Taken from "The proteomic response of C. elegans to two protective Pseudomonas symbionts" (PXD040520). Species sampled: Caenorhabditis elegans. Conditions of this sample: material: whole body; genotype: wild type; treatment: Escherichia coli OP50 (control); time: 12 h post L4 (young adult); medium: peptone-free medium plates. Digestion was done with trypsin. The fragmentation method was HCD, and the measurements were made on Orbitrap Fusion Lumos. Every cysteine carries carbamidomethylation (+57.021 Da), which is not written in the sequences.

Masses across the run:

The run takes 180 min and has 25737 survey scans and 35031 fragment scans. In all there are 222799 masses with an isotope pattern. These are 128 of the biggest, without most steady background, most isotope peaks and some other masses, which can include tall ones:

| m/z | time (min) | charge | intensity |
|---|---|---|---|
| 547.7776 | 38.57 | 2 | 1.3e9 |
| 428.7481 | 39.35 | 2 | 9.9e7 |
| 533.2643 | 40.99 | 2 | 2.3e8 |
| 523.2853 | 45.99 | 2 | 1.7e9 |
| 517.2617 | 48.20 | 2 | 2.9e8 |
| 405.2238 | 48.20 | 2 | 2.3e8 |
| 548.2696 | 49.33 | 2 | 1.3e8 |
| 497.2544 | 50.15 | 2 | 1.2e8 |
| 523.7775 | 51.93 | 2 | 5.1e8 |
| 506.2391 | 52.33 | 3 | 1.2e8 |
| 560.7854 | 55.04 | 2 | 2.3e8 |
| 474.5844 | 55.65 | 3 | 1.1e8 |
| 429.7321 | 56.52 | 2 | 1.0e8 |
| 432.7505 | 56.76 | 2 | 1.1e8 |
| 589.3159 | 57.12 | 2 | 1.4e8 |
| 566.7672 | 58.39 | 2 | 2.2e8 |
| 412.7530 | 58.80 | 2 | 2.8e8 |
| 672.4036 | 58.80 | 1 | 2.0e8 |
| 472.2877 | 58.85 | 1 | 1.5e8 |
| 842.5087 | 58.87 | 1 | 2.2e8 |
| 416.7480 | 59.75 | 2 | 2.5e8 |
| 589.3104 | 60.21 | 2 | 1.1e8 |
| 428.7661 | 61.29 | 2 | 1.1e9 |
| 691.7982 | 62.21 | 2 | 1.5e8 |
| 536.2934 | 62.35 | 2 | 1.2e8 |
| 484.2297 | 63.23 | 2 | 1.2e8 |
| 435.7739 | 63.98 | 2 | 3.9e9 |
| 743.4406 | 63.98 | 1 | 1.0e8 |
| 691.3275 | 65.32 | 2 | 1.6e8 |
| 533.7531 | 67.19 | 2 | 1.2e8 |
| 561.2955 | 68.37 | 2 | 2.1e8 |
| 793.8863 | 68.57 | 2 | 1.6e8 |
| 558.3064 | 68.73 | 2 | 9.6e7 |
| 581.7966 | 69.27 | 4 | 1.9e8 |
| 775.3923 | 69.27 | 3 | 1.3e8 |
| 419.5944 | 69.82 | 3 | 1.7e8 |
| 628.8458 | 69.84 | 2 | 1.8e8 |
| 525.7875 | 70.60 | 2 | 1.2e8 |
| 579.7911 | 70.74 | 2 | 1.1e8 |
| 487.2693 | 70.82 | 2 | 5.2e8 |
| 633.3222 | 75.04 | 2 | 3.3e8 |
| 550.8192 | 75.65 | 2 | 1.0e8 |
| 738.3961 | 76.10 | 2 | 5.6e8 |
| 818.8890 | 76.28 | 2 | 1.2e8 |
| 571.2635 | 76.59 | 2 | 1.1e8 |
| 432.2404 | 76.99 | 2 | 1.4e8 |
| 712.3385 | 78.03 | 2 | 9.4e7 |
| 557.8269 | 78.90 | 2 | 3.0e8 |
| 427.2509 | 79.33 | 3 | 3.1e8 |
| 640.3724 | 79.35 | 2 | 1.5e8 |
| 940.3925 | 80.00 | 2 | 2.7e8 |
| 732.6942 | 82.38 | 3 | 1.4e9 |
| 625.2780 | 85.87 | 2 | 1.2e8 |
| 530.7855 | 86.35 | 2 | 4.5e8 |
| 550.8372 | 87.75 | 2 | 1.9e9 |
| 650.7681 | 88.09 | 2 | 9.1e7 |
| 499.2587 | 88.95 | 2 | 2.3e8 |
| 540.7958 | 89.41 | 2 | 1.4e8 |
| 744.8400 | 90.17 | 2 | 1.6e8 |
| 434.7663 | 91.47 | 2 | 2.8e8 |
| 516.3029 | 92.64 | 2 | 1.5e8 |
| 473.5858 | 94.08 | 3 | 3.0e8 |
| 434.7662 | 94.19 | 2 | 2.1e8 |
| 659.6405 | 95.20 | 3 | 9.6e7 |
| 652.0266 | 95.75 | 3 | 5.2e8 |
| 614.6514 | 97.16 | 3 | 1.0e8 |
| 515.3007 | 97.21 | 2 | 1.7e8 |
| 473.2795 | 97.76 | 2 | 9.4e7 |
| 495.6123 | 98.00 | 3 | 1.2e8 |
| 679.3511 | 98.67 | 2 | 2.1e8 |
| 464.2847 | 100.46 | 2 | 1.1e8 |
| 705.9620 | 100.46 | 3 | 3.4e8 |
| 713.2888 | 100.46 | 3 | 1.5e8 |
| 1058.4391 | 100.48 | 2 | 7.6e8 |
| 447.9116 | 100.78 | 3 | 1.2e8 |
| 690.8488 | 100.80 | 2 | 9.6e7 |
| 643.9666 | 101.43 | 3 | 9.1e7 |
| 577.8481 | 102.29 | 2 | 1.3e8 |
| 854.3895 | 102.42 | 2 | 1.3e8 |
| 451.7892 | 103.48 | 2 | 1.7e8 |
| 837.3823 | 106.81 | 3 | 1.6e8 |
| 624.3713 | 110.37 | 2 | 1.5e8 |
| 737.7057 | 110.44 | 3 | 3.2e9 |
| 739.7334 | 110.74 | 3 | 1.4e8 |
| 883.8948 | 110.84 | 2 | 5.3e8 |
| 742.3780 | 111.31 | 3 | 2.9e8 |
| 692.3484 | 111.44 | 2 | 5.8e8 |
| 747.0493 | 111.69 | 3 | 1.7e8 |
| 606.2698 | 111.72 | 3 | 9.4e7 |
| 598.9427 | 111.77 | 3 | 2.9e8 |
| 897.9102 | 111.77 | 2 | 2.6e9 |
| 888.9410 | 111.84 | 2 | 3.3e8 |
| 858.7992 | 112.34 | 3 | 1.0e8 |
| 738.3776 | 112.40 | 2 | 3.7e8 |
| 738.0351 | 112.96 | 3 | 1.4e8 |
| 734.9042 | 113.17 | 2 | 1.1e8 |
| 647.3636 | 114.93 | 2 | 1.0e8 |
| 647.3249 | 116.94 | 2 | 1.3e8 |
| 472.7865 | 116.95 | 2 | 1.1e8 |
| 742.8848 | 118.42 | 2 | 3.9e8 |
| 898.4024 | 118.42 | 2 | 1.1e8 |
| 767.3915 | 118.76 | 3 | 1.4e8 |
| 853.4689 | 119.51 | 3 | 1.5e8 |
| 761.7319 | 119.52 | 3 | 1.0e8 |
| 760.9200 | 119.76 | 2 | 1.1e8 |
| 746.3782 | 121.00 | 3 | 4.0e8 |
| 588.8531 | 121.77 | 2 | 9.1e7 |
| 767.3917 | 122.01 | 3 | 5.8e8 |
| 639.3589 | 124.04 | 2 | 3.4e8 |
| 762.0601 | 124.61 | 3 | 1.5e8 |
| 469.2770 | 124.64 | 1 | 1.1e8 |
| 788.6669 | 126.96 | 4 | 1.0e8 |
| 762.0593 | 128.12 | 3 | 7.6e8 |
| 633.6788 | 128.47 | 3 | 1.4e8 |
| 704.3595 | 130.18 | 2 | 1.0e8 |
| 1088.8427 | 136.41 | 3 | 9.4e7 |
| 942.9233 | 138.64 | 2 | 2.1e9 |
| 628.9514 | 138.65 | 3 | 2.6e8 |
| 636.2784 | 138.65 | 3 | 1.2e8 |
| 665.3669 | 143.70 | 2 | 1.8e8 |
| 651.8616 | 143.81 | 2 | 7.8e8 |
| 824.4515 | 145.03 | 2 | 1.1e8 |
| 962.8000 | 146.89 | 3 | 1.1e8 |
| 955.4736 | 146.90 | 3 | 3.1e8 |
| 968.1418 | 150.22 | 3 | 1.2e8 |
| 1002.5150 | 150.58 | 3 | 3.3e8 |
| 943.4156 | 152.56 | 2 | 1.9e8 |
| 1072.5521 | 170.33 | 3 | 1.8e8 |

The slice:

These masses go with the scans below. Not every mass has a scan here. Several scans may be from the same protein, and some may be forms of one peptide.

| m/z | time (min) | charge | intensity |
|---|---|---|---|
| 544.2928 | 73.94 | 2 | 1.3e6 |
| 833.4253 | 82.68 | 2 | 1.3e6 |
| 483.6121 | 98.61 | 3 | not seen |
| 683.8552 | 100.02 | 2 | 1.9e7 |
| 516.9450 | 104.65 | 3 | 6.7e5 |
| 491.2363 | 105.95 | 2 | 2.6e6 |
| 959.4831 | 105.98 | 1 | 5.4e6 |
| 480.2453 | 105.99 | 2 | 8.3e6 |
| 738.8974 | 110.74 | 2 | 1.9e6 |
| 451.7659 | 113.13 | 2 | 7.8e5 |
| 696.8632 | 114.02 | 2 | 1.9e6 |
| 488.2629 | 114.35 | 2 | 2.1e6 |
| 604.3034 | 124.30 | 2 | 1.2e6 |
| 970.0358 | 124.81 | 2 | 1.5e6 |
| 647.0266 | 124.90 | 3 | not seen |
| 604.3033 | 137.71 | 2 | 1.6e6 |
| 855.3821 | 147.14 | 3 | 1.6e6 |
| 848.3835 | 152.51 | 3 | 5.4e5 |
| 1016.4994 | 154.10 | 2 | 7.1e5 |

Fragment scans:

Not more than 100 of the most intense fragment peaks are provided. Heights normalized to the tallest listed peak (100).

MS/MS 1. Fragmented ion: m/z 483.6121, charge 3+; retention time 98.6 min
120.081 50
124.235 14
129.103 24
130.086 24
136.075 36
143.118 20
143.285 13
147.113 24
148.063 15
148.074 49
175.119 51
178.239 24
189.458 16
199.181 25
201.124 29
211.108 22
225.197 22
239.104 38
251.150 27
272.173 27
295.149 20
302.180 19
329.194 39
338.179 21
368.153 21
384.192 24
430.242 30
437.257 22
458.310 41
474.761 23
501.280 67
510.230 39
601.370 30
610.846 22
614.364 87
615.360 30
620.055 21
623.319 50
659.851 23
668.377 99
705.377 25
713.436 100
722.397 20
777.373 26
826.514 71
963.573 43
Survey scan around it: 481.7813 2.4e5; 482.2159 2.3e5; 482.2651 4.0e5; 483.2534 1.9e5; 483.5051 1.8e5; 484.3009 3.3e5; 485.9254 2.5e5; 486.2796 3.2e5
Identified fragments: -
Proposed sequence: unknown

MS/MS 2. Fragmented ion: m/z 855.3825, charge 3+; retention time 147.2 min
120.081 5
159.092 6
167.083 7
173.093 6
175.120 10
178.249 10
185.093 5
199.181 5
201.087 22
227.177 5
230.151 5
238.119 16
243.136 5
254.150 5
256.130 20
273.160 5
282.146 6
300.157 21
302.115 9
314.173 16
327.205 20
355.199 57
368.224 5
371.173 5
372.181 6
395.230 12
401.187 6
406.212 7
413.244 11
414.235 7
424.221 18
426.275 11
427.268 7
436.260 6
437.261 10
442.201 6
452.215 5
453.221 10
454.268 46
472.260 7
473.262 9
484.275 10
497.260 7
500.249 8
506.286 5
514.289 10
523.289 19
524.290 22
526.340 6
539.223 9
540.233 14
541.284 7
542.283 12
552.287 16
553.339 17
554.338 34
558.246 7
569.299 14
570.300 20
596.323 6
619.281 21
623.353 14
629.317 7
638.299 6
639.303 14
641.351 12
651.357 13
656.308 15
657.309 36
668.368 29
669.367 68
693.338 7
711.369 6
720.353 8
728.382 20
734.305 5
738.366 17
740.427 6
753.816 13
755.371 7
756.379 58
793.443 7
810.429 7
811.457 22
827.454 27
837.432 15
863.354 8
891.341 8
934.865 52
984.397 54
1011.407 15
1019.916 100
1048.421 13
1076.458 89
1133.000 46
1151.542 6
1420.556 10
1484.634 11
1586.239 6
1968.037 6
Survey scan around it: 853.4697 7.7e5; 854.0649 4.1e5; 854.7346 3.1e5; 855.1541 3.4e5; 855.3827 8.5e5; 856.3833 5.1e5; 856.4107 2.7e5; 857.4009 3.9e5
Identified fragments:
mz,ion
175.12,y1
619.28,y5
734.31,y6
863.35,y7
1048.42,y9
1484.63,y13
891.34,y15 2+
934.87,y16 2+
984.40,y17 2+
1019.92,y18 2+
1076.46,y19 2+
1133.00,y20 2+
201.09,b2
300.16,b3
413.24,b4
1151.54,b11
1011.41,y18-NH3 2+
282.15,b3-H2O
395.23,b4-H2O
173.09,a2
120.08,F immonium
Proposed sequence: EAVLLAVSCDAFAFGQEDTNNDR plus a sodium ion in place of a proton (+21.982 Da), site not determined
Confidence: probable
Protein: Major sperm protein 49 (msp-49, Q18461) (or a close relative)

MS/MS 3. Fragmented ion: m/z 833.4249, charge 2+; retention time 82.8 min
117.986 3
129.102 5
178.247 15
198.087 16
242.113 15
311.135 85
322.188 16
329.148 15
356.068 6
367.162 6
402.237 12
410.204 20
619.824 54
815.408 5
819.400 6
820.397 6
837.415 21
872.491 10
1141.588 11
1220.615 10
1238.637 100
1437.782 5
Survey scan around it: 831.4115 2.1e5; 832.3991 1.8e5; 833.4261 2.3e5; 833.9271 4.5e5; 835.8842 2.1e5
Identified fragments:
mz,ion
402.24,y4
872.49,y8
1141.59,y11
1238.64,y12
619.82,y12 2+
242.11,b2
329.15,b3
129.10,y1-H2O
1220.62,y12-H2O
311.14,b3-H2O
410.20,b4-H2O
367.16,internal PPGD
Proposed sequence: (+42.01)-AQSVPPGDIQTQPGTK
Confidence: probable
Protein: Major sperm protein 49 (msp-49, Q18461) (or a close relative)

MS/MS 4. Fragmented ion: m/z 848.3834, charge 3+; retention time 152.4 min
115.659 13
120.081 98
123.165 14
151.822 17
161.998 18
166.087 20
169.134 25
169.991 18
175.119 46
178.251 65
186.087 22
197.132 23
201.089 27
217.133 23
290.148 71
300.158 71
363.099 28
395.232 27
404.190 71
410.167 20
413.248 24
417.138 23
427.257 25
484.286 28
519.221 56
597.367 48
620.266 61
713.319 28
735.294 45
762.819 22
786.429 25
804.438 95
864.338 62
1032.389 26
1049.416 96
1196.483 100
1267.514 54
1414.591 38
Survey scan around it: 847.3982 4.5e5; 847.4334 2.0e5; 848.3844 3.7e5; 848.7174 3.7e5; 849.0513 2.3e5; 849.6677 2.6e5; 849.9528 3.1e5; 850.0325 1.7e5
Relative to scan 2, the neutral mass is about 21.00 Da lighter. Recurring here: scan 2's b2, b3 and y1.
Identified fragments:
mz,ion
175.12,y1
290.15,y2
404.19,y3
519.22,y4
620.27,y5
735.29,y6
864.34,y7
1049.42,y9
1196.48,y10
1267.51,y11
1414.59,y12
201.09,b2
300.16,b3
597.37,b6
1032.39,y9-NH3
395.23,b4-H2O
186.09,internal GQ
363.10,internal SCD
120.08,F immonium
Proposed sequence: EAVLLAVSCDAFAFGQEDTN(+0.98)NDR
Confidence: favoured
Other possibilities: EAVLLAVSCDAFAFGQEDTNN(+0.98)DR (outside chance)
The site of the modification is ambiguous.
Protein: Major sperm protein 49 (msp-49, Q18461) (or a close relative)

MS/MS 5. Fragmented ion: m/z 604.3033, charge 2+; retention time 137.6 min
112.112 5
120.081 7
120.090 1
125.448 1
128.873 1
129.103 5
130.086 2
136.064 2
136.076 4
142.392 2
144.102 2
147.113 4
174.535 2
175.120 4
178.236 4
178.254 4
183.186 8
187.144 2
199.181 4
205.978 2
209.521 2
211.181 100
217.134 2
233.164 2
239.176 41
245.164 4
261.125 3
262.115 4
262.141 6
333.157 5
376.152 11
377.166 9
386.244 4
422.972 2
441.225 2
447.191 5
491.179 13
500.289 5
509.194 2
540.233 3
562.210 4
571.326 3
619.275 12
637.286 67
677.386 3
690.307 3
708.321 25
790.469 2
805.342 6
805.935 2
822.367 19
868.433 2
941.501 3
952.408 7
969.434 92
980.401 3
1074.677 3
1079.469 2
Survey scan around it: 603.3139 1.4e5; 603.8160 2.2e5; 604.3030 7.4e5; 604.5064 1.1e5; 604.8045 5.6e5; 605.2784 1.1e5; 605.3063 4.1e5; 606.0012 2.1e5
Identified fragments:
mz,ion
147.11,y1
262.14,y2
377.17,y3
540.23,y4
637.29,y5
708.32,y6
822.37,y7
969.43,y8
239.18,b2
386.24,b3
500.29,b4
571.33,b5
129.10,y1-H2O
130.09,y1-NH3
619.28,y5-H2O
690.31,y6-H2O
805.34,y7-NH3
952.41,y8-NH3
112.11,a1
211.18,a2
261.13,internal PY
333.16,internal FNA
376.15,internal PYD
447.19,internal APYD
491.18,internal PYDD
120.08,F immonium
136.08,Y immonium
Proposed sequence: (+26.02)-IVFNAPYDDK
Confidence: probable
Protein: Major sperm protein 49 (msp-49, Q18461) (or a close relative)

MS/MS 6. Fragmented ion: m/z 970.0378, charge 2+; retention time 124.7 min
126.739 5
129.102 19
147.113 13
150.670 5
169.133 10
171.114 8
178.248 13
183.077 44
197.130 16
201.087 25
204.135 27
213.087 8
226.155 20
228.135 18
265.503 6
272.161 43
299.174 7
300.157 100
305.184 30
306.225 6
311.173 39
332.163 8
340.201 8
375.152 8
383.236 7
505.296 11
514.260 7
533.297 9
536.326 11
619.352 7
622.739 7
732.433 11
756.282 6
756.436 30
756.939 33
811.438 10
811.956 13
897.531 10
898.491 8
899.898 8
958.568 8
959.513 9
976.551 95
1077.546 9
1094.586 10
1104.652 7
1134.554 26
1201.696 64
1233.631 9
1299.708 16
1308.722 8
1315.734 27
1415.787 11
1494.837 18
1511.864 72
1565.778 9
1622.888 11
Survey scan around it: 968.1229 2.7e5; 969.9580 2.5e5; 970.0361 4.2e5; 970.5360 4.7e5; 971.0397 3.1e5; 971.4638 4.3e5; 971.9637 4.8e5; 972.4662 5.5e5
Identified fragments:
mz,ion
147.11,y1
204.14,y2
305.18,y3
505.30,y5
619.35,y6
732.43,y7
976.55,y9
1104.65,y10
1201.70,y11
1315.73,y12
1511.86,y14
756.44,y14 2+
201.09,b2
300.16,b3
129.10,y1-H2O
959.51,y9-NH3
1494.84,y14-NH3
1622.89,y15-NH3
811.96,y15-NH3 2+
183.08,b2-H2O
272.16,a3
169.13,internal PV-CO
171.11,internal AV
197.13,internal PV
226.16,internal PK
228.14,internal VQ
299.17,internal AVQ
311.17,internal PVN
340.20,internal NPK
756.94,y14 2+ M+1
Proposed sequence: (+42.01)-SAVQPVNPKPFLNSLTGK
Confidence: secure
Protein: Probable small nuclear ribonucleoprotein F (snr-5, P34659)

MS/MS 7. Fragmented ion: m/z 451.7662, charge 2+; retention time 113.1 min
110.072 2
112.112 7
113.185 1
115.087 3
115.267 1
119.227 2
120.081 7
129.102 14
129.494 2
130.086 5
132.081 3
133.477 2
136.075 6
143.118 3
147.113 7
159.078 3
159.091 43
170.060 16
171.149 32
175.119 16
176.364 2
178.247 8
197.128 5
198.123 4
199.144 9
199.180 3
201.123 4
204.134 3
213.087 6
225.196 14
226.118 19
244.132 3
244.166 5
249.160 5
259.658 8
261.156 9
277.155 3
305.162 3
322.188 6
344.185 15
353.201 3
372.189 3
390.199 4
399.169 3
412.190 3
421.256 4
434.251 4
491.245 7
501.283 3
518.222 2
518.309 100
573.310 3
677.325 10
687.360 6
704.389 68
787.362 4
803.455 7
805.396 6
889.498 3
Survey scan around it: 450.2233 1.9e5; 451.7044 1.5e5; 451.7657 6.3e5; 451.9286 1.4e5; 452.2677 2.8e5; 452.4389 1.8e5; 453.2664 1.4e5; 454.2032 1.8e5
Identified fragments:
mz,ion
175.12,y1
322.19,y2
421.26,y3
518.31,y4
259.66,y4 2+
704.39,y5
803.46,y6
199.14,b2
305.16,y2-NH3
501.28,y4-NH3
687.36,y5-NH3
344.19,y5-NH3 2+
171.15,a2
197.13,internal PV
120.08,F immonium
159.09,W immonium
Proposed sequence: VVWPVFR
Confidence: secure
Protein: CRAL-TRIO domain-containing protein (cgr-1, Q22824)

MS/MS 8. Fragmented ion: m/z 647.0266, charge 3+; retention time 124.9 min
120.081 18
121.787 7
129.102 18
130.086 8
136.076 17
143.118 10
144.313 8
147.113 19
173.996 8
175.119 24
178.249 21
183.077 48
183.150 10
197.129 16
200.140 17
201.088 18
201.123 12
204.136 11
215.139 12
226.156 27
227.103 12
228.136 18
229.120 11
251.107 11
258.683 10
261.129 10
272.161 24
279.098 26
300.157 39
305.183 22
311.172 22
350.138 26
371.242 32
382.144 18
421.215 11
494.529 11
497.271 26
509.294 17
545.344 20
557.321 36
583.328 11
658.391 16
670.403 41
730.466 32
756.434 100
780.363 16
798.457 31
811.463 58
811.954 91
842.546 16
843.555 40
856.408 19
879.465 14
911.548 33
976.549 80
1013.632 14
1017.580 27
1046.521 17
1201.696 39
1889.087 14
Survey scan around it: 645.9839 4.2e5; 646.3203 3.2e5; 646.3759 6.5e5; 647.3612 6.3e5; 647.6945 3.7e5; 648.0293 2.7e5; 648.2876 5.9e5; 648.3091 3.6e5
The same neutral mass as scan 6, in a different charge state and at about the same time. Recurring here: scan 6's b2, b3, y1, y2, y3, y9, y11 and y14 2+.
Identified fragments:
mz,ion
147.11,y1
204.14,y2
305.18,y3
976.55,y9
1201.70,y11
756.43,y14 2+
201.09,b2
300.16,b3
129.10,y1-H2O
130.09,y1-NH3
201.12,y4-NH3 2+
811.46,y15-H2O 2+
811.95,y15-NH3 2+
183.08,b2-H2O
272.16,a3
197.13,internal PV
200.14,internal VQ-CO
215.14,internal LT
226.16,internal PK
228.14,internal VQ
311.17,internal PVN
120.08,F immonium
Proposed sequence: (+42.01)-SAVQPVNPKPFLNSLTGK
Confidence: probable
Protein: Probable small nuclear ribonucleoprotein F (snr-5, P34659)

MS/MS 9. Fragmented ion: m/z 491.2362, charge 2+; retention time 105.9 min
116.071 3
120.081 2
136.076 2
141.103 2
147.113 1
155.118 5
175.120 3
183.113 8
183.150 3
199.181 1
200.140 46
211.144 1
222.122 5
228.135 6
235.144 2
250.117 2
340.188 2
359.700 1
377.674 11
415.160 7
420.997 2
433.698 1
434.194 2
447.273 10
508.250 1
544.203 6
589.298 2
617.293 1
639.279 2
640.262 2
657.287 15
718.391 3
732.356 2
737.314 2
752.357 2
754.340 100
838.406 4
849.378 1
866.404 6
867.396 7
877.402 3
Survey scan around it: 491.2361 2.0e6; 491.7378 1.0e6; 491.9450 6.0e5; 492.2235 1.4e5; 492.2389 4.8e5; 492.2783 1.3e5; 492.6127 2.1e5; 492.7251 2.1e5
Identified fragments:
mz,ion
116.07,y1
544.20,y4
657.29,y5
754.34,y6
228.14,b2
589.30,b5
752.36,b6
866.40,b7
639.28,y5-H2O
640.26,y5-NH3
737.31,y6-NH3
849.38,b7-NH3
200.14,a2
838.41,a7
183.15,internal LP-CO
211.14,internal LP
136.08,Y immonium
Proposed sequence: NLPIEYNP with a sodium ion in place of a proton (+21.982 Da); the site is not settled
Confidence: probable
Protein: Major sperm protein 49 (msp-49, Q18461) (or a close relative)

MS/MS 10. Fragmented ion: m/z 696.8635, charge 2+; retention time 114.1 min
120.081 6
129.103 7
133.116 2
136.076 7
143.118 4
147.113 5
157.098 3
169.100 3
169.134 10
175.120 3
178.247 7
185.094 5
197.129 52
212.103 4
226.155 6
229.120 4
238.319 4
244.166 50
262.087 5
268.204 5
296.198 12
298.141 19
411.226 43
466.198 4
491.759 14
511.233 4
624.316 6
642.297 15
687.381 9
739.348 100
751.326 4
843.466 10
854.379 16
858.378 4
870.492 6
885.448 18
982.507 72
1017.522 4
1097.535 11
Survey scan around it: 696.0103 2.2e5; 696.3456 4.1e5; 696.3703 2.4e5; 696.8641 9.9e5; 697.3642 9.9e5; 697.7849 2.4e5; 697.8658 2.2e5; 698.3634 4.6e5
Identified fragments:
mz,ion
147.11,y1
244.17,y2
885.45,y8
982.51,y9
491.76,y9 2+
1097.54,y10
197.13,b2
296.20,b3
411.23,b4
129.10,y1-H2O
226.16,y2-H2O
169.13,a2
268.20,a3
157.10,internal GV
229.12,internal LD
511.23,internal PPCGV
624.32,internal PPCGVL
642.30,internal PCGVLD
Proposed sequence: (+26.02)-LGVDPPCGVLDPK
Confidence: probable
Protein: Major sperm protein 49 (msp-49, Q18461) (or a close relative)

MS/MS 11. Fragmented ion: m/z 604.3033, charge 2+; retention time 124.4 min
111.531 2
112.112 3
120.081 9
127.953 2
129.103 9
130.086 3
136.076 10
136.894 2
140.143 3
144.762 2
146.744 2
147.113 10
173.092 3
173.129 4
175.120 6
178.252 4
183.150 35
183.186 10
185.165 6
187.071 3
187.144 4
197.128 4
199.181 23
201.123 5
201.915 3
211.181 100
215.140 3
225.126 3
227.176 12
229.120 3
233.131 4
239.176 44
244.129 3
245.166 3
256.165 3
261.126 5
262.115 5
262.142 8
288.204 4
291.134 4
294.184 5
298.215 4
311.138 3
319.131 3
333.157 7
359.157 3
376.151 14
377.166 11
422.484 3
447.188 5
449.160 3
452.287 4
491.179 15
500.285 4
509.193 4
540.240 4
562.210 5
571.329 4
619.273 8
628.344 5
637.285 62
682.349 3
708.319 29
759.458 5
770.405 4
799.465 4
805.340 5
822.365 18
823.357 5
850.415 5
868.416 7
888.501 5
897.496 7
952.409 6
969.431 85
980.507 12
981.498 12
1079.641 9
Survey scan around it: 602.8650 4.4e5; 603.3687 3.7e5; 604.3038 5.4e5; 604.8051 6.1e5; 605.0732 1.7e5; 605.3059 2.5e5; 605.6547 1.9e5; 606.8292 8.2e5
The same precursor as scan 5, but 13 min earlier. Shared peaks include scan 5's y1, y2, y3, y4, y5, y6, y7 and y8.
Identified fragments:
mz,ion
147.11,y1
262.14,y2
377.17,y3
540.24,y4
637.29,y5
708.32,y6
822.37,y7
969.43,y8
239.18,b2
500.29,b4
571.33,b5
129.10,y1-H2O
130.09,y1-NH3
244.13,y2-H2O
359.16,y3-H2O
619.27,y5-H2O
805.34,y7-NH3
952.41,y8-NH3
112.11,a1
211.18,a2
233.13,internal PY-CO
261.13,internal PY
333.16,internal FNA
376.15,internal PYD
447.19,internal APYD
491.18,internal PYDD
120.08,F immonium
136.08,Y immonium
Proposed sequence: (+26.02)-IVFNAPYDDK
Confidence: probable
Protein: Major sperm protein 49 (msp-49, Q18461) (or a close relative)

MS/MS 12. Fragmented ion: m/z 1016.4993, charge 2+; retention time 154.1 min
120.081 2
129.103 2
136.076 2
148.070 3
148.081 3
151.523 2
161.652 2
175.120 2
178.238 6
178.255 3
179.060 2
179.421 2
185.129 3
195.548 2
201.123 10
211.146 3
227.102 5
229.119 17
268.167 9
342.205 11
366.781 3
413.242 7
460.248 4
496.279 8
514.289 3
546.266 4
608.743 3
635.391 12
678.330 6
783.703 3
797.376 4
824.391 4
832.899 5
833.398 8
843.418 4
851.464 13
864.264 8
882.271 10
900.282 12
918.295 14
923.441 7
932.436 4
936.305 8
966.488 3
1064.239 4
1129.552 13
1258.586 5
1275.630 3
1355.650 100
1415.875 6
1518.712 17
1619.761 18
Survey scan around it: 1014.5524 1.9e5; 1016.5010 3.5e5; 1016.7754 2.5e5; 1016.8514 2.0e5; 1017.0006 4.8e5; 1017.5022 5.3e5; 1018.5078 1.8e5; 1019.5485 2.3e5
Identified fragments:
mz,ion
175.12,y1
635.39,y5
851.46,y7
966.49,y8
1129.55,y9
1258.59,y10
1355.65,y11
678.33,y11 2+
1518.71,y12
1619.76,y13
229.12,b2
342.21,b3
413.24,b4
514.29,b5
496.28,b5-H2O
201.12,a2
185.13,internal LA
227.10,internal PE
120.08,F immonium
136.08,Y immonium
Proposed sequence: DILATYPEYDTDFSLLR
Confidence: secure
Protein: CRAL-TRIO domain-containing protein (cgr-1, Q22824)

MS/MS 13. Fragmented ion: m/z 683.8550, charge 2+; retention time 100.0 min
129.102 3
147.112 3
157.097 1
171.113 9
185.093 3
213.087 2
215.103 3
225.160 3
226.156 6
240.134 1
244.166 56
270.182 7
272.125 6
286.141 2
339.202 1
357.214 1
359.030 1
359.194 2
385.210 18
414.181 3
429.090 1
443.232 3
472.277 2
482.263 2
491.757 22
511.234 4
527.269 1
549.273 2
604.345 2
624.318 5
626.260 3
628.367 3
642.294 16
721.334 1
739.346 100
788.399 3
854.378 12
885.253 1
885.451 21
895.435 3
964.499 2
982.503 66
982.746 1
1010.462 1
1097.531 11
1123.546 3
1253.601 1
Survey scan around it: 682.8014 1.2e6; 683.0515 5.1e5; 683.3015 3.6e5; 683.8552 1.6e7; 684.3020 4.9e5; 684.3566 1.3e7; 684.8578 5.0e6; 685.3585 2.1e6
Compared with scan 10, this peptide measures about 26.02 Da lighter. The peaks in common include scan 10's y1, y2, y8, y9, y9 2+ and y10. Shifted by that mass: scan 10's b2 to 171.11, b3 to 270.18, b4 to 385.21.
Identified fragments:
mz,ion
147.11,y1
244.17,y2
359.19,y3
472.28,y4
628.37,y6
788.40,y7
885.45,y8
443.23,y8 2+
982.50,y9
491.76,y9 2+
1097.53,y10
549.27,y10 2+
171.11,b2
270.18,b3
385.21,b4
482.26,b5
739.35,b7
895.44,b9
1123.55,b11
129.10,y1-H2O
226.16,y2-H2O
964.50,y9-H2O
721.33,b7-H2O
357.21,a4
157.10,internal GV
185.09,internal DP-CO
213.09,internal DP
215.10,internal VD
272.13,internal GVD
414.18,internal PCGV
511.23,internal PPCGV
527.27,internal PCGVL
624.32,internal PPCGVL
642.29,internal PCGVLD
Proposed sequence: LGVDPPCGVLDPK
Confidence: secure
Protein: Major sperm protein 49 (msp-49, Q18461) (or a close relative)

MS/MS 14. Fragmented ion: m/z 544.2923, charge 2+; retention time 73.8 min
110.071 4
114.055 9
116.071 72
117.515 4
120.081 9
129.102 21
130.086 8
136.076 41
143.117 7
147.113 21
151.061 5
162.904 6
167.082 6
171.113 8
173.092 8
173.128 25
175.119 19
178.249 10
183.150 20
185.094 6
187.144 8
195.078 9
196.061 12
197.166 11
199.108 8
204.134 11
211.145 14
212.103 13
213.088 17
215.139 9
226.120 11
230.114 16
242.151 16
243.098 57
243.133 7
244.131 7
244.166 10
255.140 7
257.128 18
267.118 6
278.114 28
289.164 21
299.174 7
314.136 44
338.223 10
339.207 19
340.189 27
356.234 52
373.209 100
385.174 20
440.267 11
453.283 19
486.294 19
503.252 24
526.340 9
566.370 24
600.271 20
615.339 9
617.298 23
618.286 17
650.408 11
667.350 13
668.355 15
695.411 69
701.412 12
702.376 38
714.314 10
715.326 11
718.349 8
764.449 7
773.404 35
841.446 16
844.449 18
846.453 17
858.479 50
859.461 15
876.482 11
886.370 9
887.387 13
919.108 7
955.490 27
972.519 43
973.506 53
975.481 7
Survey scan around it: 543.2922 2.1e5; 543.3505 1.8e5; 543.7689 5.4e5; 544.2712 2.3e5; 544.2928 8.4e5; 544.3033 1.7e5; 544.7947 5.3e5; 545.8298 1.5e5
Compared with scan 9, this peptide measures about 106.11 Da heavier. The peaks in common include that scan's y1. Moved by the same mass: scan 9's b5 to 695.41 (b6 here), b6 to 858.48 (b7 here), b7 to 972.52 (b8 here).
Identified fragments:
mz,ion
116.07,y1
230.11,y2
356.23,b3
453.28,b4
566.37,b5
695.41,b6
858.48,b7
972.52,b8
212.10,y2-H2O
213.09,y2-NH3
617.30,y5-H2O
618.29,y5-NH3
715.33,y6-NH3
226.12,b2-NH3
338.22,b3-H2O
339.21,b3-NH3
841.45,b7-NH3
955.49,b8-NH3
340.19,internal PIE
503.25,internal PIEY
136.08,Y immonium
Proposed sequence: KNLPIEYNP
Confidence: secure
Protein: Major sperm protein 49 (msp-49, Q18461) (or a close relative)

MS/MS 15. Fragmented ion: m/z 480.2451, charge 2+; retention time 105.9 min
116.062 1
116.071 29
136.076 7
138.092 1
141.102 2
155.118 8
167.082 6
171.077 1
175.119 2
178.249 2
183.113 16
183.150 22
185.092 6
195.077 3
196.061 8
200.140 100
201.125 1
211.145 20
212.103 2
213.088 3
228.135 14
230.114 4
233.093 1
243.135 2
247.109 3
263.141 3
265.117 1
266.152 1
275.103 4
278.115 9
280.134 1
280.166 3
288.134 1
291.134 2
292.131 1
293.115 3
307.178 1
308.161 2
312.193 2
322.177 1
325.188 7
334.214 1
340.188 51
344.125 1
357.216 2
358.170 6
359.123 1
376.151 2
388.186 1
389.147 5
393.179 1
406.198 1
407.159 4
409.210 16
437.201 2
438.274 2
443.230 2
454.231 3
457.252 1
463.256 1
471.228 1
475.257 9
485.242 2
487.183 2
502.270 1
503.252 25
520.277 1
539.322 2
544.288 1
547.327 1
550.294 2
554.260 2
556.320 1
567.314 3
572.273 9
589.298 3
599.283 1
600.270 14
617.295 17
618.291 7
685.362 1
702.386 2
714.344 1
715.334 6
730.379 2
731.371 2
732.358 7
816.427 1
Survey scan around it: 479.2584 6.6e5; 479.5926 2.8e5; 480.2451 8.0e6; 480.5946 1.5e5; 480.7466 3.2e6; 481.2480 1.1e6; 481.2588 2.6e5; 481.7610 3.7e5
Against scan 9, this peptide measures about 21.98 Da lighter. Shared peaks include that scan's b2 and y1. Moved by the same mass: that scan's b5 to 567.31, b6 to 730.38, y6 to 732.36.
Identified fragments:
mz,ion
116.07,y1
230.11,y2
393.18,y3
732.36,y6
228.14,b2
325.19,b3
438.27,b4
567.31,b5
730.38,b6
212.10,y2-H2O
213.09,y2-NH3
376.15,y3-NH3
617.30,y5-H2O
714.34,y6-H2O
715.33,y6-NH3
307.18,b3-H2O
308.16,b3-NH3
550.29,b5-NH3
200.14,a2
539.32,a5
702.39,a6
322.18,internal PIE-H2O
340.19,internal PIE
388.19,internal IEY-H2O
389.15,internal EYN-H2O
406.20,internal IEY
407.16,internal EYN
503.25,internal PIEY
136.08,Y immonium
Proposed sequence: NLPIEYNP
Confidence: secure
Protein: Major sperm protein 49 (msp-49, Q18461) (or a close relative)

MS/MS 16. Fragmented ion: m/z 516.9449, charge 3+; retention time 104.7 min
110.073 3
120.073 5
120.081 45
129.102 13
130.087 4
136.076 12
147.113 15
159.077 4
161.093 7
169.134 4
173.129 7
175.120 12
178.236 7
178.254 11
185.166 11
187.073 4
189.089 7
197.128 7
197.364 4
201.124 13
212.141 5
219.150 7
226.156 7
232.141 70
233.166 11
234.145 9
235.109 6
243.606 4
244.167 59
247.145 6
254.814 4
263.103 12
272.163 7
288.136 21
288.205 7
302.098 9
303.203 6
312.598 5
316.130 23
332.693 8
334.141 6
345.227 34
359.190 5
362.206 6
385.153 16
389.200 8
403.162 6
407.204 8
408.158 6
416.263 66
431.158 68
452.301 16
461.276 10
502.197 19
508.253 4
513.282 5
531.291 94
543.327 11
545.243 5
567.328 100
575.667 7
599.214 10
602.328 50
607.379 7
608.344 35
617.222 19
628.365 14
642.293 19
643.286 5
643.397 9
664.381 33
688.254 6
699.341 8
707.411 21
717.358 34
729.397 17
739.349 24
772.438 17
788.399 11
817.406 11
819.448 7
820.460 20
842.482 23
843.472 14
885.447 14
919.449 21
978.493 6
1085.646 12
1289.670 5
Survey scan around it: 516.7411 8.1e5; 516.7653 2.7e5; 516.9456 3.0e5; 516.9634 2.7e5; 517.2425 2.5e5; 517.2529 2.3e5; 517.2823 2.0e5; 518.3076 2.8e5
Compared with scan 10, the neutral mass is about 156.10 Da heavier. Recurring here: that scan's y1, y2 and y8. Shifted by that mass: scan 10's b3 to 452.30 (b4 here), b4 to 567.33 (b5 here).
Identified fragments:
mz,ion
147.11,y1
244.17,y2
359.19,y3
628.37,y6
788.40,y7
885.45,y8
452.30,b4
567.33,b5
664.38,b6
332.69,b6 2+
978.49,b9
129.10,y1-H2O
130.09,y1-NH3
226.16,y2-H2O
Proposed sequence: (+26.02)-RLGVDPPCGVLDPK
Confidence: favoured
Protein: Major sperm protein 49 (msp-49, Q18461) (or a close relative), if the peptide is right

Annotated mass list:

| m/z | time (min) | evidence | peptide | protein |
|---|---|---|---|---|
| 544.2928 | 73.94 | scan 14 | KNLPIEYNP | msp-49 (or a close relative) |
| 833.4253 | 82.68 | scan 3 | (+42.01)-AQSVPPGDIQTQPGTK | msp-49 (or a close relative) |
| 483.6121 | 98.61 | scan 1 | unlabelled | - |
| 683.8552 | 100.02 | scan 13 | LGVDPPCGVLDPK | msp-49 (or a close relative) |
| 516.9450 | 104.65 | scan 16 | (+26.02)-RLGVDPPCGVLDPK (uncertain) | msp-49 (or a close relative), if the peptide is right |
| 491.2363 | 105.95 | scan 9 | NLPIEYNP and a sodium ion in place of a proton (+21.982 Da), position not fixed by the fragments | msp-49 (or a close relative) |
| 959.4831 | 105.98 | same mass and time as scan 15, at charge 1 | NLPIEYNP | msp-49 (or a close relative) |
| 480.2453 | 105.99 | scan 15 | NLPIEYNP | msp-49 (or a close relative) |
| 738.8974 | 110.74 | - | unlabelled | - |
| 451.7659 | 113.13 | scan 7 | VVWPVFR | cgr-1 |
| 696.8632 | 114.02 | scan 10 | (+26.02)-LGVDPPCGVLDPK | msp-49 (or a close relative) |
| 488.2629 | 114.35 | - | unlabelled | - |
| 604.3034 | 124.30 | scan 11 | (+26.02)-IVFNAPYDDK | msp-49 (or a close relative) |
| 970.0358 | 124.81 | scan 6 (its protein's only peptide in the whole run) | (+42.01)-SAVQPVNPKPFLNSLTGK | snr-5 (rests on one peptide) |
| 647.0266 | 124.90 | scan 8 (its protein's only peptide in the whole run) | (+42.01)-SAVQPVNPKPFLNSLTGK | snr-5 (rests on one peptide) |
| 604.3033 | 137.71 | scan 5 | (+26.02)-IVFNAPYDDK | msp-49 (or a close relative) |
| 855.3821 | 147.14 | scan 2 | EAVLLAVSCDAFAFGQEDTNNDR and a sodium ion in place of a proton (+21.982 Da), position not fixed by the fragments | msp-49 (or a close relative) |
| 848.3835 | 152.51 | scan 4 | EAVLLAVSCDAFAFGQEDTN(+0.98)NDR (site uncertain) | msp-49 (or a close relative) |
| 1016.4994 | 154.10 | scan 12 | DILATYPEYDTDFSLLR | cgr-1 |

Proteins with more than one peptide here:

- Scans 2, 3, 4, 5, 9, 10, 11, 13, 14 and 15: 6 peptides of Major sperm protein 49 (msp-49, Q18461). These scans cover residues 2-27, 54-89 and 119-127 of its 127 residues. Each could also come from a close relative. Scan 16 may belong here too.
- Scans 7 and 12: 2 peptides of CRAL-TRIO domain-containing protein (cgr-1, Q22824). These scans cover residues 30-46 and 334-340 of its 383 residues.